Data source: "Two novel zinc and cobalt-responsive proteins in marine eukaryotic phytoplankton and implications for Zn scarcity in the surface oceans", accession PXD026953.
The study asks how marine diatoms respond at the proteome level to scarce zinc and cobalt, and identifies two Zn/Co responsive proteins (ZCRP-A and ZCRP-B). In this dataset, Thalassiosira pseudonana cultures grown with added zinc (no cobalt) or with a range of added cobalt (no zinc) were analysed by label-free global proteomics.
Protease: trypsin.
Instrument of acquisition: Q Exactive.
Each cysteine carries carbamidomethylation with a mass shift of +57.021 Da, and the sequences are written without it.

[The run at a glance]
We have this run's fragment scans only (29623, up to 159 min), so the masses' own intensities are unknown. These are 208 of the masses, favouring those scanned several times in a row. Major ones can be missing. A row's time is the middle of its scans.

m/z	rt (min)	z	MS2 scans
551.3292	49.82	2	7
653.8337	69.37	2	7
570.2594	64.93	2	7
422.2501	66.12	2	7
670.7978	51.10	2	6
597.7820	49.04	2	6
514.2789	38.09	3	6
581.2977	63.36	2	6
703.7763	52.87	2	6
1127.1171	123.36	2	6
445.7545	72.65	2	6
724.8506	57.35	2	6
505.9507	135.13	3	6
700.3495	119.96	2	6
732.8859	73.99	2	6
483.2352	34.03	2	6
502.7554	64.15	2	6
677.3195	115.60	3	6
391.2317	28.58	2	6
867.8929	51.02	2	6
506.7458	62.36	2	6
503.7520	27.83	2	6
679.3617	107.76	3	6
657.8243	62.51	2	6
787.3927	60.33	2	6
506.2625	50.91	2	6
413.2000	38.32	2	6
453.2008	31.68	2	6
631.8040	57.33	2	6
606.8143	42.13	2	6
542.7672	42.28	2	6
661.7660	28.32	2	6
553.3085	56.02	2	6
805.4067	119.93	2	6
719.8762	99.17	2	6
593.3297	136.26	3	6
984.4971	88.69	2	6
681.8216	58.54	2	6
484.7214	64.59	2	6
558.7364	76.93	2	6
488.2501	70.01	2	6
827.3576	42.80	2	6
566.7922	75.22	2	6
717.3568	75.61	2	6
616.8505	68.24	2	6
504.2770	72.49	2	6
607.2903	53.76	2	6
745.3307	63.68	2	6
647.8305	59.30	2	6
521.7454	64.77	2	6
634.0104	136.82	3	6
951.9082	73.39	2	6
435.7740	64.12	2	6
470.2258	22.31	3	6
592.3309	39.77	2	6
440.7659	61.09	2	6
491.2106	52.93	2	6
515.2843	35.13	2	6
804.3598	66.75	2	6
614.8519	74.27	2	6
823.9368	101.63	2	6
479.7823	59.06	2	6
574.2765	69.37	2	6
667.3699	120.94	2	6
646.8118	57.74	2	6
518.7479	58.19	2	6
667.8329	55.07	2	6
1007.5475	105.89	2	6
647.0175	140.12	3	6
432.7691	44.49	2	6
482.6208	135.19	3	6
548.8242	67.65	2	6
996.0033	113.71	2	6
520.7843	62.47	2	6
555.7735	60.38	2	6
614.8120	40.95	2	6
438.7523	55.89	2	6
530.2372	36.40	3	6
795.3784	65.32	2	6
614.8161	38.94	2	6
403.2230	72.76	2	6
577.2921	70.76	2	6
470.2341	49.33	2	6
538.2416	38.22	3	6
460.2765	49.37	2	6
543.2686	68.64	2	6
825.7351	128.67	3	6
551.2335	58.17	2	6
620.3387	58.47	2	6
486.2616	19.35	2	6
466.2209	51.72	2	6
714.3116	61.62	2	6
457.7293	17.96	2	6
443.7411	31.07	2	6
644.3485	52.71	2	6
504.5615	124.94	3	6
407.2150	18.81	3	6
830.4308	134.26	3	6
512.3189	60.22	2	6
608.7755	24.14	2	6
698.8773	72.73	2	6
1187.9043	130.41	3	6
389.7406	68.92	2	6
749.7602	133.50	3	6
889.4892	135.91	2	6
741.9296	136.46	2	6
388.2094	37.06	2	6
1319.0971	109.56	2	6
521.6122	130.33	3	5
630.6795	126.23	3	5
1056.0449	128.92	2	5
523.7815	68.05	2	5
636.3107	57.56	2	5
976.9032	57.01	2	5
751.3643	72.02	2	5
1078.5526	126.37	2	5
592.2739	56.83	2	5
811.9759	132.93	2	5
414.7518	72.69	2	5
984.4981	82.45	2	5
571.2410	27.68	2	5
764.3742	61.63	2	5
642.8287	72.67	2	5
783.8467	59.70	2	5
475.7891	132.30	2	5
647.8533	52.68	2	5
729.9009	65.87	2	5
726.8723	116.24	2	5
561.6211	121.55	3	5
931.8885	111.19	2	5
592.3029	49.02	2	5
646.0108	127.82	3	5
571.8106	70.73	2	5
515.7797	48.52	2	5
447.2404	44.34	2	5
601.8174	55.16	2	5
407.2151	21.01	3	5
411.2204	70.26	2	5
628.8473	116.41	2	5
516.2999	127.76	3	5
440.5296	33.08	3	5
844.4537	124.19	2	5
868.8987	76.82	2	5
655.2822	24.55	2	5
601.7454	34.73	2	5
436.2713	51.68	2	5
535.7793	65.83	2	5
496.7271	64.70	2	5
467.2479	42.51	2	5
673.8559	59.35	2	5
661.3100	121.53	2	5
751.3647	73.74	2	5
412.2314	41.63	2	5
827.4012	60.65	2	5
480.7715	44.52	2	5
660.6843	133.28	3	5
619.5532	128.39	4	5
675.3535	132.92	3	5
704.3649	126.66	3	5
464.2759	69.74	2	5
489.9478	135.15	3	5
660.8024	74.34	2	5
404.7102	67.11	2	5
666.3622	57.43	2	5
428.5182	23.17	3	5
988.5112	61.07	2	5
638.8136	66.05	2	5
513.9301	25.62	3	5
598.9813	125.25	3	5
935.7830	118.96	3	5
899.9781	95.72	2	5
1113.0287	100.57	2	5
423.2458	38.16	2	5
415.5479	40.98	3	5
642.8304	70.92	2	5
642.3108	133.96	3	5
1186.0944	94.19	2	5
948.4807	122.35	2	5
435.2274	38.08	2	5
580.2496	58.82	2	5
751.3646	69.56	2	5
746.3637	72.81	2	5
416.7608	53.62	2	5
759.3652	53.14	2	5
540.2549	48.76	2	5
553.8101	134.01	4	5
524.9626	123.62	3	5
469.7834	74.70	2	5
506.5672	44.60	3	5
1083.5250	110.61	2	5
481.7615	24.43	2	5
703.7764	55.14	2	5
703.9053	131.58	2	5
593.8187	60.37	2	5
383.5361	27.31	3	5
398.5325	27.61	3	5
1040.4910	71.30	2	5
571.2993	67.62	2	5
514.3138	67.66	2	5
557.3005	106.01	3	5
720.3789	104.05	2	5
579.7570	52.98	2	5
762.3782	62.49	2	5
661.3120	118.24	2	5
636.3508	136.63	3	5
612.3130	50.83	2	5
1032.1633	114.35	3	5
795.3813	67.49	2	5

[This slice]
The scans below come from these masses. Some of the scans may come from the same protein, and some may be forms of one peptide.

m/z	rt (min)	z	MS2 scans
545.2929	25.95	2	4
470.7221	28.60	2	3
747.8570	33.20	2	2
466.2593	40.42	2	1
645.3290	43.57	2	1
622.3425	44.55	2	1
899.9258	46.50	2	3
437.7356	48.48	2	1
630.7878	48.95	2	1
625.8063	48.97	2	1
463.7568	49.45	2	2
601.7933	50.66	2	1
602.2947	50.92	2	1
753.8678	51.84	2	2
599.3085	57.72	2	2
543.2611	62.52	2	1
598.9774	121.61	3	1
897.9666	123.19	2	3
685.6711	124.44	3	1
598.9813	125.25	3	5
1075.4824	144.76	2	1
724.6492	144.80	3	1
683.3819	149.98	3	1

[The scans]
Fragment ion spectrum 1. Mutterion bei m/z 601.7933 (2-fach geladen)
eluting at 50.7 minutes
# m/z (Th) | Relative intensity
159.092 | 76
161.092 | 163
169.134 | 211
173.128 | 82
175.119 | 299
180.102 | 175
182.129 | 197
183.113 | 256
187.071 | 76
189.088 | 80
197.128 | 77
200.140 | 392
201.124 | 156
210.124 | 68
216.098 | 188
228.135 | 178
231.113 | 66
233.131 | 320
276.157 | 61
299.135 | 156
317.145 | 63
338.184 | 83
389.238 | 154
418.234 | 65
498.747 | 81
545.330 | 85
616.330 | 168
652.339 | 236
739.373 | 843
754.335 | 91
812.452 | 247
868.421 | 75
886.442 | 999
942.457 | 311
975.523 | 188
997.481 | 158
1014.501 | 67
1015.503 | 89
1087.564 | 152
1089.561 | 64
Peptide: TSQFSSNIYR, probability 0.99
Source protein: Uncharacterized protein (THAPSDRAFT_21888, B8BYK3, Thalassiosira pseudonana)
Labelled peaks:
y1 175.119
y2 338.184
y5 652.339
y6 739.373
y7 886.442
y8 1014.501
b2 189.088
b3 317.145
y8-NH3 997.481
y8-H2O^2 498.747
b3-H2O 299.135
a2 161.092
internal-NI-CO 200.140
internal-SQ 216.098
internal-NI 228.135

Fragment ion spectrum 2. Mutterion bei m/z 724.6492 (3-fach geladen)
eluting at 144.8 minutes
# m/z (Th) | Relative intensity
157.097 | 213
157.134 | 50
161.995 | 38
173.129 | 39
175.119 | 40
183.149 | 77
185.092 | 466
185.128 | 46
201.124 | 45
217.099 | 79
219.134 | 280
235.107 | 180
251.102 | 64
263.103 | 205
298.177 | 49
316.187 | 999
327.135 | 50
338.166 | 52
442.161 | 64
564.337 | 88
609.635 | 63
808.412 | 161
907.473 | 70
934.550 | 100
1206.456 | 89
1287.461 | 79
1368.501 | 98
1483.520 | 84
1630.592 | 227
Peptide: FDYYDENGNFVEDLLPSL, carrying a sodium ion in place of a proton (+21.982 Da) at an undetermined site, probability 0.40
Source protein: Limiting CO2-inducible protein B/C beta carbonyic anhydrase domain-containing protein (THAPSDRAFT_bd1766, B8LE18, Thalassiosira pseudonana), if the peptide is right
Labelled peaks:
y2 219.134
y3 316.187
y7 808.412
y8 907.473
b2 263.103
b13 1630.592
y2-H2O 201.124
y3-H2O 298.177
a2 235.107
internal-PS-CO 157.097
internal-PS 185.092
internal-VE[Cation:Na] 251.102
internal-YY 327.135
internal-DYY 442.161

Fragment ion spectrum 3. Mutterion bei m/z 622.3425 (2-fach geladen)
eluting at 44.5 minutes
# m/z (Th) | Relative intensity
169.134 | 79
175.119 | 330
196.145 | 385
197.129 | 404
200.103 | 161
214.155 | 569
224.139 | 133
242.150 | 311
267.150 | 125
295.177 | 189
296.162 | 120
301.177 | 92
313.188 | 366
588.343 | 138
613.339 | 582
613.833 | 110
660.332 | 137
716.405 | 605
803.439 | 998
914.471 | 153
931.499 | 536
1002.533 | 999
Peptide: QLAQSGAVNSLR, probability 0.99
Source protein: Uncharacterized protein (THAPSDRAFT_13556, B8BUM3, Thalassiosira pseudonana)
Labelled peaks:
y1 175.119
y5 588.343
y7 716.405
y8 803.439
y9 931.499
y10 1002.533
b2 242.150
b3 313.188
y9-NH3 914.471
b2-H2O 224.139
b3-H2O 295.177
b3-NH3 296.162
a2 214.155
prec-H2O^2 613.339
prec-NH3^2 613.833
internal-AQ 200.103

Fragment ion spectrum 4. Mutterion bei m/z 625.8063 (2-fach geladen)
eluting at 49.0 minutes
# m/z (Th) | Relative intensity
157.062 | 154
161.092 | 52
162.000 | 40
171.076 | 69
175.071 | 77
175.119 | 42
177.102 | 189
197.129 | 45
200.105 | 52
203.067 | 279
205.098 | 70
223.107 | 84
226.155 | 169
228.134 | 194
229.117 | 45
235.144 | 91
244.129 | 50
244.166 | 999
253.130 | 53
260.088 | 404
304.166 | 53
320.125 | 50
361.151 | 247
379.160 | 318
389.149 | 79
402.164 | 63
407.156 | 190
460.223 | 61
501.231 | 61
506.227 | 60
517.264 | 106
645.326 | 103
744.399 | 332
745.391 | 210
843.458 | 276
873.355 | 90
Peptide: SDGFVVQTGDPK picked at isotope +1, probability 0.99
Source protein: peptidylprolyl isomerase (THAPSDRAFT_36431, B8C931, Thalassiosira pseudonana)
Labelled peaks:
y2 244.166
y5 517.264
y6 645.326
y7 744.399
y8 843.458
b2 203.067
b3 260.088
b4 407.156
b5 506.227
y2-H2O 226.155
b4-H2O 389.149
a2 175.071
a4 379.160
internal-GF-CO 177.102
internal-GF 205.098
internal-VQ 228.134
internal-GFV 304.166
internal-DGF 320.125
internal-QTGD 402.164

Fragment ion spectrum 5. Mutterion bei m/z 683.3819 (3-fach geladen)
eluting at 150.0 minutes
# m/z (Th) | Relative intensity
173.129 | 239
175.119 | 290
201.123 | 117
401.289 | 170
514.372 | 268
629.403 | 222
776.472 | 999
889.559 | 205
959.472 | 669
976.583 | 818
Peptide: ATSDKVDELLSIFDLILR, probability 0.90
Source protein: Peptidase M16C associated domain-containing protein (THAPSDRAFT_22863, B8C3L2, Thalassiosira pseudonana)
Labelled peaks:
y1 175.119
y3 401.289
y4 514.372
y5 629.403
y6 776.472
y7 889.559
y8 976.583
b9 959.472
internal-LS-CO 173.129
internal-LS 201.123

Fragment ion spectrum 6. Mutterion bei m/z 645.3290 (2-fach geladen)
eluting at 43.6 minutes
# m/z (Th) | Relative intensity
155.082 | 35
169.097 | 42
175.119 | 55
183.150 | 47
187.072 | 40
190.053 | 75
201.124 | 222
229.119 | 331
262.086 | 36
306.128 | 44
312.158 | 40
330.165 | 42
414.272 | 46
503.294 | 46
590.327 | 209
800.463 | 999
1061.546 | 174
Peptide: VETCPISGTVAR, probability 0.99
Source protein: p-aminobenzoic acid synthase (THAPSDRAFT_268301, B8BUW0, Thalassiosira pseudonana)
Labelled peaks:
y1 175.119
y5 503.294
y6 590.327
y8 800.463
y10 1061.546
b2 229.119
b3 330.165
b3-H2O 312.158
a2 201.124
internal-TC 262.086

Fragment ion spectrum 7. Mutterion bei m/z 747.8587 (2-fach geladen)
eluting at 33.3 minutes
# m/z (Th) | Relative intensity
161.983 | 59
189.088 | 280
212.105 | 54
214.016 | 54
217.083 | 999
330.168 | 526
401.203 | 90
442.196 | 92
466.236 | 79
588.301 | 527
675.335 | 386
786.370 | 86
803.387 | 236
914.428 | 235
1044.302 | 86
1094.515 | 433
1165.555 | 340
Peptide: SEIAYQQSPNTEK, probability 0.99
Source protein: Uncharacterized protein (THAPSDRAFT_270329, B8CDL1, Thalassiosira pseudonana)
Labelled peaks:
y5 588.301
y6 675.335
y7 803.387
y8^2 466.236
y9 1094.515
y10 1165.555
b2 217.083
b3 330.168
b4 401.203
y7-NH3 786.370
y8-NH3 914.428
a2 189.088
internal-PN 212.105
internal-PNTE 442.196

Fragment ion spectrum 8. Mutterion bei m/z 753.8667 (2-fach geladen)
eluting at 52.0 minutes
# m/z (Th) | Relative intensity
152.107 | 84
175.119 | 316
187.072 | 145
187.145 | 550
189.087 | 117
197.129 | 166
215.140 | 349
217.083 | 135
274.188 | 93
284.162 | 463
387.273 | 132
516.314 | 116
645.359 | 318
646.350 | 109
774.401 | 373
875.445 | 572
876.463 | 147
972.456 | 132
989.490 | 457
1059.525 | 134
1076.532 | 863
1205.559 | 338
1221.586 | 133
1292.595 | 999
Peptide: LTSESNTEEELVR, probability 0.99
Source protein: Uncharacterized protein (THAPSDRAFT_270329, B8CDL1, Thalassiosira pseudonana)
Labelled peaks:
y1 175.119
y2 274.188
y3 387.273
y4 516.314
y5 645.359
y6 774.401
y7 875.445
y8 989.490
y9 1076.532
y10 1205.559
y11 1292.595
b2 215.140
y8-NH3 972.456
b2-H2O 197.129
b3-H2O 284.162
a2 187.145
internal-TS 189.087
internal-SE 217.083

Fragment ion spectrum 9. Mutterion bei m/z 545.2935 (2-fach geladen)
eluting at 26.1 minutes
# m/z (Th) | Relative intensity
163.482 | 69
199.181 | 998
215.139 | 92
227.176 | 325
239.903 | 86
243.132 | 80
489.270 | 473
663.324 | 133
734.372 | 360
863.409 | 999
Peptide: IIEASSPASSK, probability 0.90
Source protein: Signal peptidase complex subunit 3 (THAPSDRAFT_9852, B8CCG8, Thalassiosira pseudonana)
Labelled peaks:
y5 489.270
y7 663.324
y8 734.372
y9 863.409
b2 227.176
a2 199.181
internal-IE-CO 215.139
internal-IE 243.132

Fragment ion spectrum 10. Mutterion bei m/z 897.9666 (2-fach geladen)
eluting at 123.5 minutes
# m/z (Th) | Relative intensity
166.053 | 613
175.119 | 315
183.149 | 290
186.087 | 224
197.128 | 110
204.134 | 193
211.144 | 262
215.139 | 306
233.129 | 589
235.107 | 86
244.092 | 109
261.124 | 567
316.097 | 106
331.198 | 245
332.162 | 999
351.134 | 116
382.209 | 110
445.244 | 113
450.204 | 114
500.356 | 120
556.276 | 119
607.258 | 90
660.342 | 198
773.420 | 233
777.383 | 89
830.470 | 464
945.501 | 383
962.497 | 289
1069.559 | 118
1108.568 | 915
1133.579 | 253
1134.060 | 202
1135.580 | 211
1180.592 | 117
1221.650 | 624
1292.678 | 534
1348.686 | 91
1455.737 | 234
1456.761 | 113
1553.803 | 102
Peptide: ELPYALYDSQDILVR, probability 0.99
Source protein: Limiting CO2-inducible protein B/C beta carbonyic anhydrase domain-containing protein (THAPSDRAFT_bd1766, B8LE18, Thalassiosira pseudonana)
Labelled peaks:
y1 175.119
y4 500.356
y7 830.470
y8 945.501
y9 1108.568
y10 1221.650
y11 1292.678
y12 1455.737
b5-H2O 556.276
a2 215.139
internal-PYA 332.162
internal-LPYA 445.244

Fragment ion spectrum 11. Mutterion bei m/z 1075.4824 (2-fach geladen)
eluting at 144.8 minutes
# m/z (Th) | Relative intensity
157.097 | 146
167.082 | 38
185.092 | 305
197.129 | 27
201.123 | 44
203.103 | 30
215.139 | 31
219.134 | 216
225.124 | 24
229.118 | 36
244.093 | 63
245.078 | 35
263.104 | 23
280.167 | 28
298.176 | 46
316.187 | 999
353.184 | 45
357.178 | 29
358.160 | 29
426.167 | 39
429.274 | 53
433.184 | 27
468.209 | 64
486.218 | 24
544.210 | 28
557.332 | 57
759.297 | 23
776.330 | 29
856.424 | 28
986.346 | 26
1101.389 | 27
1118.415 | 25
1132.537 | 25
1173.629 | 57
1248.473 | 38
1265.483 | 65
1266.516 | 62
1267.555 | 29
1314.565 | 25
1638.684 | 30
Peptide: FDYYDENGNFVEDLLPSL, probability 0.90
Source protein: Limiting CO2-inducible protein B/C beta carbonyic anhydrase domain-containing protein (THAPSDRAFT_bd1766, B8LE18, Thalassiosira pseudonana)
Labelled peaks:
y2 219.134
y3 316.187
y4 429.274
b2 263.104
b3 426.167
b9 1118.415
b10 1265.483
y2-H2O 201.123
y3-H2O 298.176
b8-H2O 986.346
b9-NH3 1101.389
b10-NH3 1248.473
internal-PS-CO 157.097
internal-PS-H2O 167.082
internal-PS 185.092
internal-VE 229.118
internal-EN 244.093
internal-DE 245.078
internal-EDL 358.160
internal-NGNF 433.184

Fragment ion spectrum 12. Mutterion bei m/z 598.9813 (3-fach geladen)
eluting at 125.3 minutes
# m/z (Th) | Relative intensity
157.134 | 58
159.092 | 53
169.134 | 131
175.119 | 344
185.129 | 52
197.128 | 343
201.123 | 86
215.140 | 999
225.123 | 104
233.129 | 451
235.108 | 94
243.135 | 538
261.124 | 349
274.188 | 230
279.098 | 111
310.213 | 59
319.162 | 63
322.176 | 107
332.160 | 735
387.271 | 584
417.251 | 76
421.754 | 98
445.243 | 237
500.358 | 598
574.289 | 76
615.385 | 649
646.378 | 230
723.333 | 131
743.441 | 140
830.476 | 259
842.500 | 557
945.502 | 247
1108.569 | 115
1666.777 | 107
Same neutral mass as scan 10, in a different charge state, but 2 min later. Recurring here: scan 10's y1, y4, y7, y8 and y9.
Peptide: ELPYALYDSQDILVR, probability 0.99
Source protein: Limiting CO2-inducible protein B/C beta carbonyic anhydrase domain-containing protein (THAPSDRAFT_bd1766, B8LE18, Thalassiosira pseudonana)
Labelled peaks:
y1 175.119
y2 274.188
y3 387.271
y4 500.358
y5 615.385
y6 743.441
y7 830.476
y8 945.502
y9 1108.569
b2 243.135
b5 574.289
b2-H2O 225.123
b3-H2O 322.176
a2 215.140
internal-AL-CO 157.134
internal-AL 185.129
internal-PY-CO 233.129
internal-YA 235.108
internal-PY 261.124
internal-YD 279.098
internal-PYA 332.160
internal-LPYA 445.243
internal-PYALYD 723.333

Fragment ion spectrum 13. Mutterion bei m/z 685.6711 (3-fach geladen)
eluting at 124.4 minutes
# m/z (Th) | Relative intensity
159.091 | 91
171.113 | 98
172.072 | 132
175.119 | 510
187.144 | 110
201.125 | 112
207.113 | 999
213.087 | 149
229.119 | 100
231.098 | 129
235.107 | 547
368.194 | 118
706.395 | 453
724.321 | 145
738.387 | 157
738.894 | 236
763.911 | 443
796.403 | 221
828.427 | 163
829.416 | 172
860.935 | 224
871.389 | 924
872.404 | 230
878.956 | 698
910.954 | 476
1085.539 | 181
Peptide: no reliable match

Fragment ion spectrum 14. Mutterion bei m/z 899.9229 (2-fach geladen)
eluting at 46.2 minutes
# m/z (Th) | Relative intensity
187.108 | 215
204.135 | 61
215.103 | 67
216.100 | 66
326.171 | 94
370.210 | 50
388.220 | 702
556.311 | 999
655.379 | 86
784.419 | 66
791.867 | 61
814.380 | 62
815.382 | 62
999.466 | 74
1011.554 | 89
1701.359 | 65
Peptide: DVNTDDGAVQEVPAPSGK, probability 0.90
Source protein: Uncharacterized protein (THAPSDRAFT_8409, B8C9E5, Thalassiosira pseudonana)
Labelled peaks:
y2 204.135
y4 388.220
y6 556.311
y7 655.379
y8 784.419
y10 1011.554
b2 215.103
y4-H2O 370.210
a2 187.108
internal-NT 216.100
internal-EVP 326.171

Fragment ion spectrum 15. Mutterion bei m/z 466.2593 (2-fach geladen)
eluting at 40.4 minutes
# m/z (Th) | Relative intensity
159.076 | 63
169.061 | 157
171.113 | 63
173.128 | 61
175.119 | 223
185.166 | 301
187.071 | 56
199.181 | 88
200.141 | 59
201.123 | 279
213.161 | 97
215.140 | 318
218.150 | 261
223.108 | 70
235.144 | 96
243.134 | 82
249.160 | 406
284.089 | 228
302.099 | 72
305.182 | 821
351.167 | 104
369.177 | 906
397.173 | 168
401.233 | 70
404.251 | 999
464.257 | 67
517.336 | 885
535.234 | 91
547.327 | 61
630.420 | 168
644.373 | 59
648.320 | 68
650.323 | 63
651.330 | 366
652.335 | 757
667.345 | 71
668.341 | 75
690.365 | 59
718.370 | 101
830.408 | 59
Peptide: EGDIIVSAK, probability 0.99
Source protein: peptidylprolyl isomerase (THAPSDRAFT_36431, B8C931, Thalassiosira pseudonana)
Labelled peaks:
y2 218.150
y3 305.182
y4 404.251
y5 517.336
y6 630.420
b2 187.071
b3 302.099
y2-H2O 200.141
y2-NH3 201.123
b2-H2O 169.061
b3-H2O 284.089
b4-H2O 397.173
a2 159.076
internal-IV-CO 185.166
internal-IV 213.161

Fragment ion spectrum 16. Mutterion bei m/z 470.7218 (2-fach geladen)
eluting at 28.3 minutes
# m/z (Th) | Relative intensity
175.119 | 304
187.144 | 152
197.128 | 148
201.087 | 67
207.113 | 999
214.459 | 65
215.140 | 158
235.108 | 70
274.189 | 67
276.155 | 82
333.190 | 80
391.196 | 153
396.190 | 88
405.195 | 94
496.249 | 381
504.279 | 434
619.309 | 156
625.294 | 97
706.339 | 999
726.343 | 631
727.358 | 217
Peptide: YASLDESR, probability 0.70
Source protein: Uncharacterized protein (THAPSDRAFT_12125, B8CGI8, Thalassiosira pseudonana), if the peptide is right
Labelled peaks:
y1 175.119
y3 391.196
y5 619.309
y6 706.339
b2 235.108
a2 207.113

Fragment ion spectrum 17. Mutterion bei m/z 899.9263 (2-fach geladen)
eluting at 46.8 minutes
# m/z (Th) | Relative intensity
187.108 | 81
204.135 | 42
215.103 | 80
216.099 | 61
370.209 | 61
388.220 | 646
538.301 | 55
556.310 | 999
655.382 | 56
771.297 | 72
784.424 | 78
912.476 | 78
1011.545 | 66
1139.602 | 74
Same precursor as scan 14. Shared peaks include that scan's b2, y2, y4, y6, y7, y8 and y10.
Peptide: DVNTDDGAVQEVPAPSGK, probability 0.99
Source protein: Uncharacterized protein (THAPSDRAFT_8409, B8C9E5, Thalassiosira pseudonana)
Labelled peaks:
y2 204.135
y4 388.220
y6 556.310
y7 655.382
y8 784.424
y9 912.476
y10 1011.545
y12 1139.602
b2 215.103
y4-H2O 370.209
y6-H2O 538.301
a2 187.108
internal-NT 216.099

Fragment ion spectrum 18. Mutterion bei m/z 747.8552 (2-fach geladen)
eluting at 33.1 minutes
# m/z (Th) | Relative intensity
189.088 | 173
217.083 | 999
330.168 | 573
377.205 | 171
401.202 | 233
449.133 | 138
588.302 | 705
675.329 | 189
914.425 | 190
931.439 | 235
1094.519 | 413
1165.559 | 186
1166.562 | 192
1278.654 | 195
The same precursor as scan 7 and at about the same time. Recurring here: scan 7's b2, b3, b4, y5, y6, y9 and y10.
Peptide: SEIAYQQSPNTEK, probability 0.99
Source protein: Uncharacterized protein (THAPSDRAFT_270329, B8CDL1, Thalassiosira pseudonana)
Labelled peaks:
y3 377.205
y5 588.302
y6 675.329
y8 931.439
y9 1094.519
y10 1165.559
y11 1278.654
b2 217.083
b3 330.168
b4 401.202
y8-NH3 914.425
a2 189.088
y10+i 1166.562

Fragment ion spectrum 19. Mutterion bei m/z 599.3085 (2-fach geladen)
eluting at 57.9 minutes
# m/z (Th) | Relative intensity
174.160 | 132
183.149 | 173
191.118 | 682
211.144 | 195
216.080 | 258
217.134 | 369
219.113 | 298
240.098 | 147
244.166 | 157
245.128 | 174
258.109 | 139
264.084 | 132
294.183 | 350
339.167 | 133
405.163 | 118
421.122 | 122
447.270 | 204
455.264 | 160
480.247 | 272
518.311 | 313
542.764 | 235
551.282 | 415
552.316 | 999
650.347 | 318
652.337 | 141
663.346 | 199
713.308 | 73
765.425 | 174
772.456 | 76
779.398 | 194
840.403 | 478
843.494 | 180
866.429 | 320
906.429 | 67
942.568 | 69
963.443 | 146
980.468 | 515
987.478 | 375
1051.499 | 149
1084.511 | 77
Peptide: LPFCQPPGGPK, probability 0.99
Source protein: Transmembrane 9 superfamily member (THAPSDRAFT_24735, B8CBW0, Thalassiosira pseudonana)
Labelled peaks:
y2 244.166
y5 455.264
y6 552.316
y9 987.478
y10 1084.511
y10^2 542.764
b2 211.144
b7 840.403
b10 1051.499
y7-NH3 663.346
a2 183.149
Probable co-eluting peptide: FANSEVAGEFK, charge 2, m/z 599.79; its peaks: b2 219.113, y2 294.183, y4 480.247, y5 551.282, y6 650.347, y7 779.398, y8 866.429, y9 980.468

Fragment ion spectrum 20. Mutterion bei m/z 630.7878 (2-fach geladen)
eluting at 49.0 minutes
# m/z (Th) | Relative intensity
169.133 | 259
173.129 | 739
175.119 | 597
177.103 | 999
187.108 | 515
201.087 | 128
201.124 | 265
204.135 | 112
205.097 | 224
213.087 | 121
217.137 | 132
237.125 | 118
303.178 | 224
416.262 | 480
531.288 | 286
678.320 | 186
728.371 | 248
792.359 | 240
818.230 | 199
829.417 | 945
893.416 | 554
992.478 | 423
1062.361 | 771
Peptide: GFYTNM[Oxidation]DIQR, probability 0.99
Source protein: peptidylprolyl isomerase (THAPSDRAFT_36431, B8C931, Thalassiosira pseudonana)
Labelled peaks:
y1 175.119
y2 303.178
y3 416.262
y4 531.288
y5 678.320
y6 792.359
y7 893.416
b2 205.097
y6-CH4SO 728.371
y7-CH4SO 829.417
y8-CH4SO 992.478
a2 177.103

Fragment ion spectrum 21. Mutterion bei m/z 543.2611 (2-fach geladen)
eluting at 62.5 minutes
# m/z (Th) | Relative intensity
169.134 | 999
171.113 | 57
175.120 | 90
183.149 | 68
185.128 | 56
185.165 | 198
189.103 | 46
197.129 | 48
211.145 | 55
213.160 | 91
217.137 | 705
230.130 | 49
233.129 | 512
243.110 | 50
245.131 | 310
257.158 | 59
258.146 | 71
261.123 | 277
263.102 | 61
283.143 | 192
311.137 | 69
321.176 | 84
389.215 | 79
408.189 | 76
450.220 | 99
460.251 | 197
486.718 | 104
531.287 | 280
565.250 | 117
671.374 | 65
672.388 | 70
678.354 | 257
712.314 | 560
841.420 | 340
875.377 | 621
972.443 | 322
Peptide: IPYFDESSK, probability 0.99
Source protein: UDP-N-acetylglucosamine diphosphorylase (THAPSDRAFT_36631, B8LBN3, Thalassiosira pseudonana)
Labelled peaks:
y3 321.176
y4 450.220
y5 565.250
y6 712.314
y7 875.377
y8 972.443
y8^2 486.718
b2 211.145
a2 183.149
internal-PYF 408.189

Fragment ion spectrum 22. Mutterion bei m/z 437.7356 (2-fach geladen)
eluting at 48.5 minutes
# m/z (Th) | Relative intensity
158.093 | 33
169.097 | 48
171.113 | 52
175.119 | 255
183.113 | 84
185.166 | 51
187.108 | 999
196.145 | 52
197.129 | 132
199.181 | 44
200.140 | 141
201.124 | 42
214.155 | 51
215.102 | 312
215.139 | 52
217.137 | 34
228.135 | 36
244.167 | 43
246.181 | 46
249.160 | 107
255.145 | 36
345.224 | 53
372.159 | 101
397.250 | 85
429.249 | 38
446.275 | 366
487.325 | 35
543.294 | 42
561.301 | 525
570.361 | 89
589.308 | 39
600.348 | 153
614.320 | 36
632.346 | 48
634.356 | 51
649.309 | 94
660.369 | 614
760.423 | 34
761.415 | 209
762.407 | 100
Peptide: DVVDTLGR, probability 0.99
Source protein: Uncharacterized protein (THAPSDRAFT_22180, B8C1H1, Thalassiosira pseudonana)
Labelled peaks:
y1 175.119
y3 345.224
y4 446.275
y5 561.301
y6 660.369
b2 215.102
y1-NH3 158.093
y4-NH3 429.249
y5-H2O 543.294
a2 187.108
internal-LG 171.113
internal-TL-H2O 197.129
internal-TL 215.139

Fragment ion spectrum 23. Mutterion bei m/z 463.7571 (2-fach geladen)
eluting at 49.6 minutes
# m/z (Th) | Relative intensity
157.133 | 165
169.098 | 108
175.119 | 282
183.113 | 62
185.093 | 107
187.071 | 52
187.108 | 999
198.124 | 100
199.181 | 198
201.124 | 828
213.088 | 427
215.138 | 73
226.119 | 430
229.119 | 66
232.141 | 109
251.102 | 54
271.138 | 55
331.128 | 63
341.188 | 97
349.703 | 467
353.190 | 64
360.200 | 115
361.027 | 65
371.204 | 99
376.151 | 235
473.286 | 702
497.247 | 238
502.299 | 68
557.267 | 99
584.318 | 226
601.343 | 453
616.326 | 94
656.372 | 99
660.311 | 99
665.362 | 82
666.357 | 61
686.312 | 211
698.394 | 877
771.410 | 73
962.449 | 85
Peptide: DLPQLQGR, probability 0.99
Source protein: peptidylprolyl isomerase (THAPSDRAFT_36431, B8C931, Thalassiosira pseudonana)
Labelled peaks:
y1 175.119
y2 232.141
y3 360.200
y4 473.286
y5 601.343
y6 698.394
y6^2 349.703
b2 229.119
y5-NH3 584.318
y6-NH3^2 341.188
a2 201.124
internal-PQ-CO 198.124
internal-PQ 226.119

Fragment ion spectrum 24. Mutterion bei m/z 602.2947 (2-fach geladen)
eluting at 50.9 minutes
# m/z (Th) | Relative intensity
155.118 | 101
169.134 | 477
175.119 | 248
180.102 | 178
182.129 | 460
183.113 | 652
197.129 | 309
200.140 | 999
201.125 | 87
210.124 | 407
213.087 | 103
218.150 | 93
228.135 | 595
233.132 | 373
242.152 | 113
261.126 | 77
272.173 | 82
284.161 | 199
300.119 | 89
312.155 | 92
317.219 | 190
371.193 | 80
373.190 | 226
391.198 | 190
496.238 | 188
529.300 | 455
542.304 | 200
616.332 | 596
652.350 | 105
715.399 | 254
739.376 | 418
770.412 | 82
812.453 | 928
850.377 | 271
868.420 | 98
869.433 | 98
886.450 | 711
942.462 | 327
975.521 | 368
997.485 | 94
Peptide: TSQFSSNIYR picked at isotope +1, probability 0.85
Source protein: Uncharacterized protein (THAPSDRAFT_21888, B8BYK3, Thalassiosira pseudonana)
Labelled peaks:
y1 175.119
y5 652.350
y6 739.376
y7 886.450
y7-H2O 868.420
y8-NH3 997.485
b3-NH3 300.119

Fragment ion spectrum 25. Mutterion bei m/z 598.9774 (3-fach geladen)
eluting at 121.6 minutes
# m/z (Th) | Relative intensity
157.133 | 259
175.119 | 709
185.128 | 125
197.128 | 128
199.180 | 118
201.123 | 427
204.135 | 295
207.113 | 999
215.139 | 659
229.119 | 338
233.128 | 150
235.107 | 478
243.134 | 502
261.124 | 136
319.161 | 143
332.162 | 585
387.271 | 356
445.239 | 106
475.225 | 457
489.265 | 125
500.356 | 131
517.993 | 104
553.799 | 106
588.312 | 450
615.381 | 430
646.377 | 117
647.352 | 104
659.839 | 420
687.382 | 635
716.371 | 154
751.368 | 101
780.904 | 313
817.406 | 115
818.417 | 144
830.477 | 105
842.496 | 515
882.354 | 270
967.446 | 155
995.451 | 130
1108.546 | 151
The same neutral mass as scan 10, in a different charge state, but 2 min earlier. Recurring here: that scan's y1, y4, y7 and y9.
Peptide: ELPYALYDSQDILVR, probability 0.99
Source protein: Limiting CO2-inducible protein B/C beta carbonyic anhydrase domain-containing protein (THAPSDRAFT_bd1766, B8LE18, Thalassiosira pseudonana)
Labelled peaks:
y1 175.119
y3 387.271
y4 500.356
y5 615.381
y7 830.477
y9 1108.546
b2 243.134
b6 687.382
a2 215.139
Probable co-eluting peptide: LAM[Oxidation]LAAAGFLAQEAVDGK, charge 3, m/z 597.98; its peaks: b2 185.128, y2 204.135, y3 319.161, b3 332.162, y5 489.265, y8 817.406

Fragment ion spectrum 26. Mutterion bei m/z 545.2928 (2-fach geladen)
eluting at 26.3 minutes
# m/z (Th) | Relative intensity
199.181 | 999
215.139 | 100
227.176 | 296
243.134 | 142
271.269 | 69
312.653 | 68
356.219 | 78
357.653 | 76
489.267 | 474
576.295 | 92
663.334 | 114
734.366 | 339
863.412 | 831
Same precursor as scan 9 and at about the same time. Shared peaks include that scan's b2, y5, y7, y8 and y9.
Peptide: IIEASSPASSK, probability 0.99
Source protein: Signal peptidase complex subunit 3 (THAPSDRAFT_9852, B8CCG8, Thalassiosira pseudonana)
Labelled peaks:
y5 489.267
y6 576.295
y7 663.334
y8 734.366
y9 863.412
b2 227.176
b3 356.219
a2 199.181
internal-IE-CO 215.139
internal-IE 243.134

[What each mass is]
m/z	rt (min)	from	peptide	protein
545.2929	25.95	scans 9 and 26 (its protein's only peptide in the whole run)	IIEASSPASSK	Signal peptidase complex subunit 3 (B8CCG8) (rests on one peptide)
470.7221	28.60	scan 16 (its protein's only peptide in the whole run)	YASLDESR (uncertain)	Uncharacterized protein (B8CGI8), if the peptide is right (rests on one peptide)
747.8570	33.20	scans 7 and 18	SEIAYQQSPNTEK	Uncharacterized protein (B8CDL1)
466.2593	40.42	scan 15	EGDIIVSAK	peptidylprolyl isomerase (B8C931)
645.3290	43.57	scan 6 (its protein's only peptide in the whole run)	VETCPISGTVAR	p-aminobenzoic acid synthase (B8BUW0) (rests on one peptide)
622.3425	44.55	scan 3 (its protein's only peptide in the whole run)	QLAQSGAVNSLR	Uncharacterized protein (B8BUM3) (rests on one peptide)
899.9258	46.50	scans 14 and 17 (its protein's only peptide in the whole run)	DVNTDDGAVQEVPAPSGK	Uncharacterized protein (B8C9E5) (rests on one peptide)
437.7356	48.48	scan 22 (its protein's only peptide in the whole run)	DVVDTLGR	Uncharacterized protein (B8C1H1) (rests on one peptide)
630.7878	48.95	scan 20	GFYTNM[Oxidation]DIQR	peptidylprolyl isomerase (B8C931)
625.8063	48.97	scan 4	SDGFVVQTGDPK picked at isotope +1	peptidylprolyl isomerase (B8C931)
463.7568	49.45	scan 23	DLPQLQGR	peptidylprolyl isomerase (B8C931)
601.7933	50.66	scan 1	TSQFSSNIYR	Uncharacterized protein (B8BYK3)
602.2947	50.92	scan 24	TSQFSSNIYR picked at isotope +1	Uncharacterized protein (B8BYK3)
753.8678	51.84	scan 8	LTSESNTEEELVR	Uncharacterized protein (B8CDL1)
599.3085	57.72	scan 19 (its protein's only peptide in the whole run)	LPFCQPPGGPK	Transmembrane 9 superfamily member (B8CBW0) (rests on one peptide)
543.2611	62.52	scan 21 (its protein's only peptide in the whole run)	IPYFDESSK	UDP-N-acetylglucosamine diphosphorylase (B8LBN3) (rests on one peptide)
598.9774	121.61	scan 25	ELPYALYDSQDILVR	Limiting CO2-inducible protein B/C beta carbonyic anhydrase domain-containing protein (B8LE18)
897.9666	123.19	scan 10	ELPYALYDSQDILVR	Limiting CO2-inducible protein B/C beta carbonyic anhydrase domain-containing protein (B8LE18)
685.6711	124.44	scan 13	no label	-
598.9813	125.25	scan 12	ELPYALYDSQDILVR	Limiting CO2-inducible protein B/C beta carbonyic anhydrase domain-containing protein (B8LE18)
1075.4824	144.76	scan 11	FDYYDENGNFVEDLLPSL	Limiting CO2-inducible protein B/C beta carbonyic anhydrase domain-containing protein (B8LE18)
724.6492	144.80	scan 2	FDYYDENGNFVEDLLPSL, carrying a sodium ion in place of a proton (+21.982 Da) at an undetermined site (only a guess)	Limiting CO2-inducible protein B/C beta carbonyic anhydrase domain-containing protein (B8LE18), if the peptide is right
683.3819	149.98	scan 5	ATSDKVDELLSIFDLILR	Peptidase M16C associated domain-containing protein (B8C3L2)

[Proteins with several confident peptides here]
- Scans 4, 15, 20 and 23: 4 peptides of peptidylprolyl isomerase (THAPSDRAFT_36431, B8C931, Thalassiosira pseudonana). These scans cover residues 65-72, 106-127 and 244-252 of its 264 residues.
- Scans 7, 8 and 18: 2 peptides of Uncharacterized protein (THAPSDRAFT_270329, B8CDL1, Thalassiosira pseudonana). These scans cover residues 123-135 and 185-197 of its 203 residues.
- Scans 10, 11, 12 and 25: 2 peptides of Limiting CO2-inducible protein B/C beta carbonyic anhydrase domain-containing protein (THAPSDRAFT_bd1766, B8LE18, Thalassiosira pseudonana). These scans cover residues 342-356 and 393-410 of its 410 residues. Scan 2 may belong here too.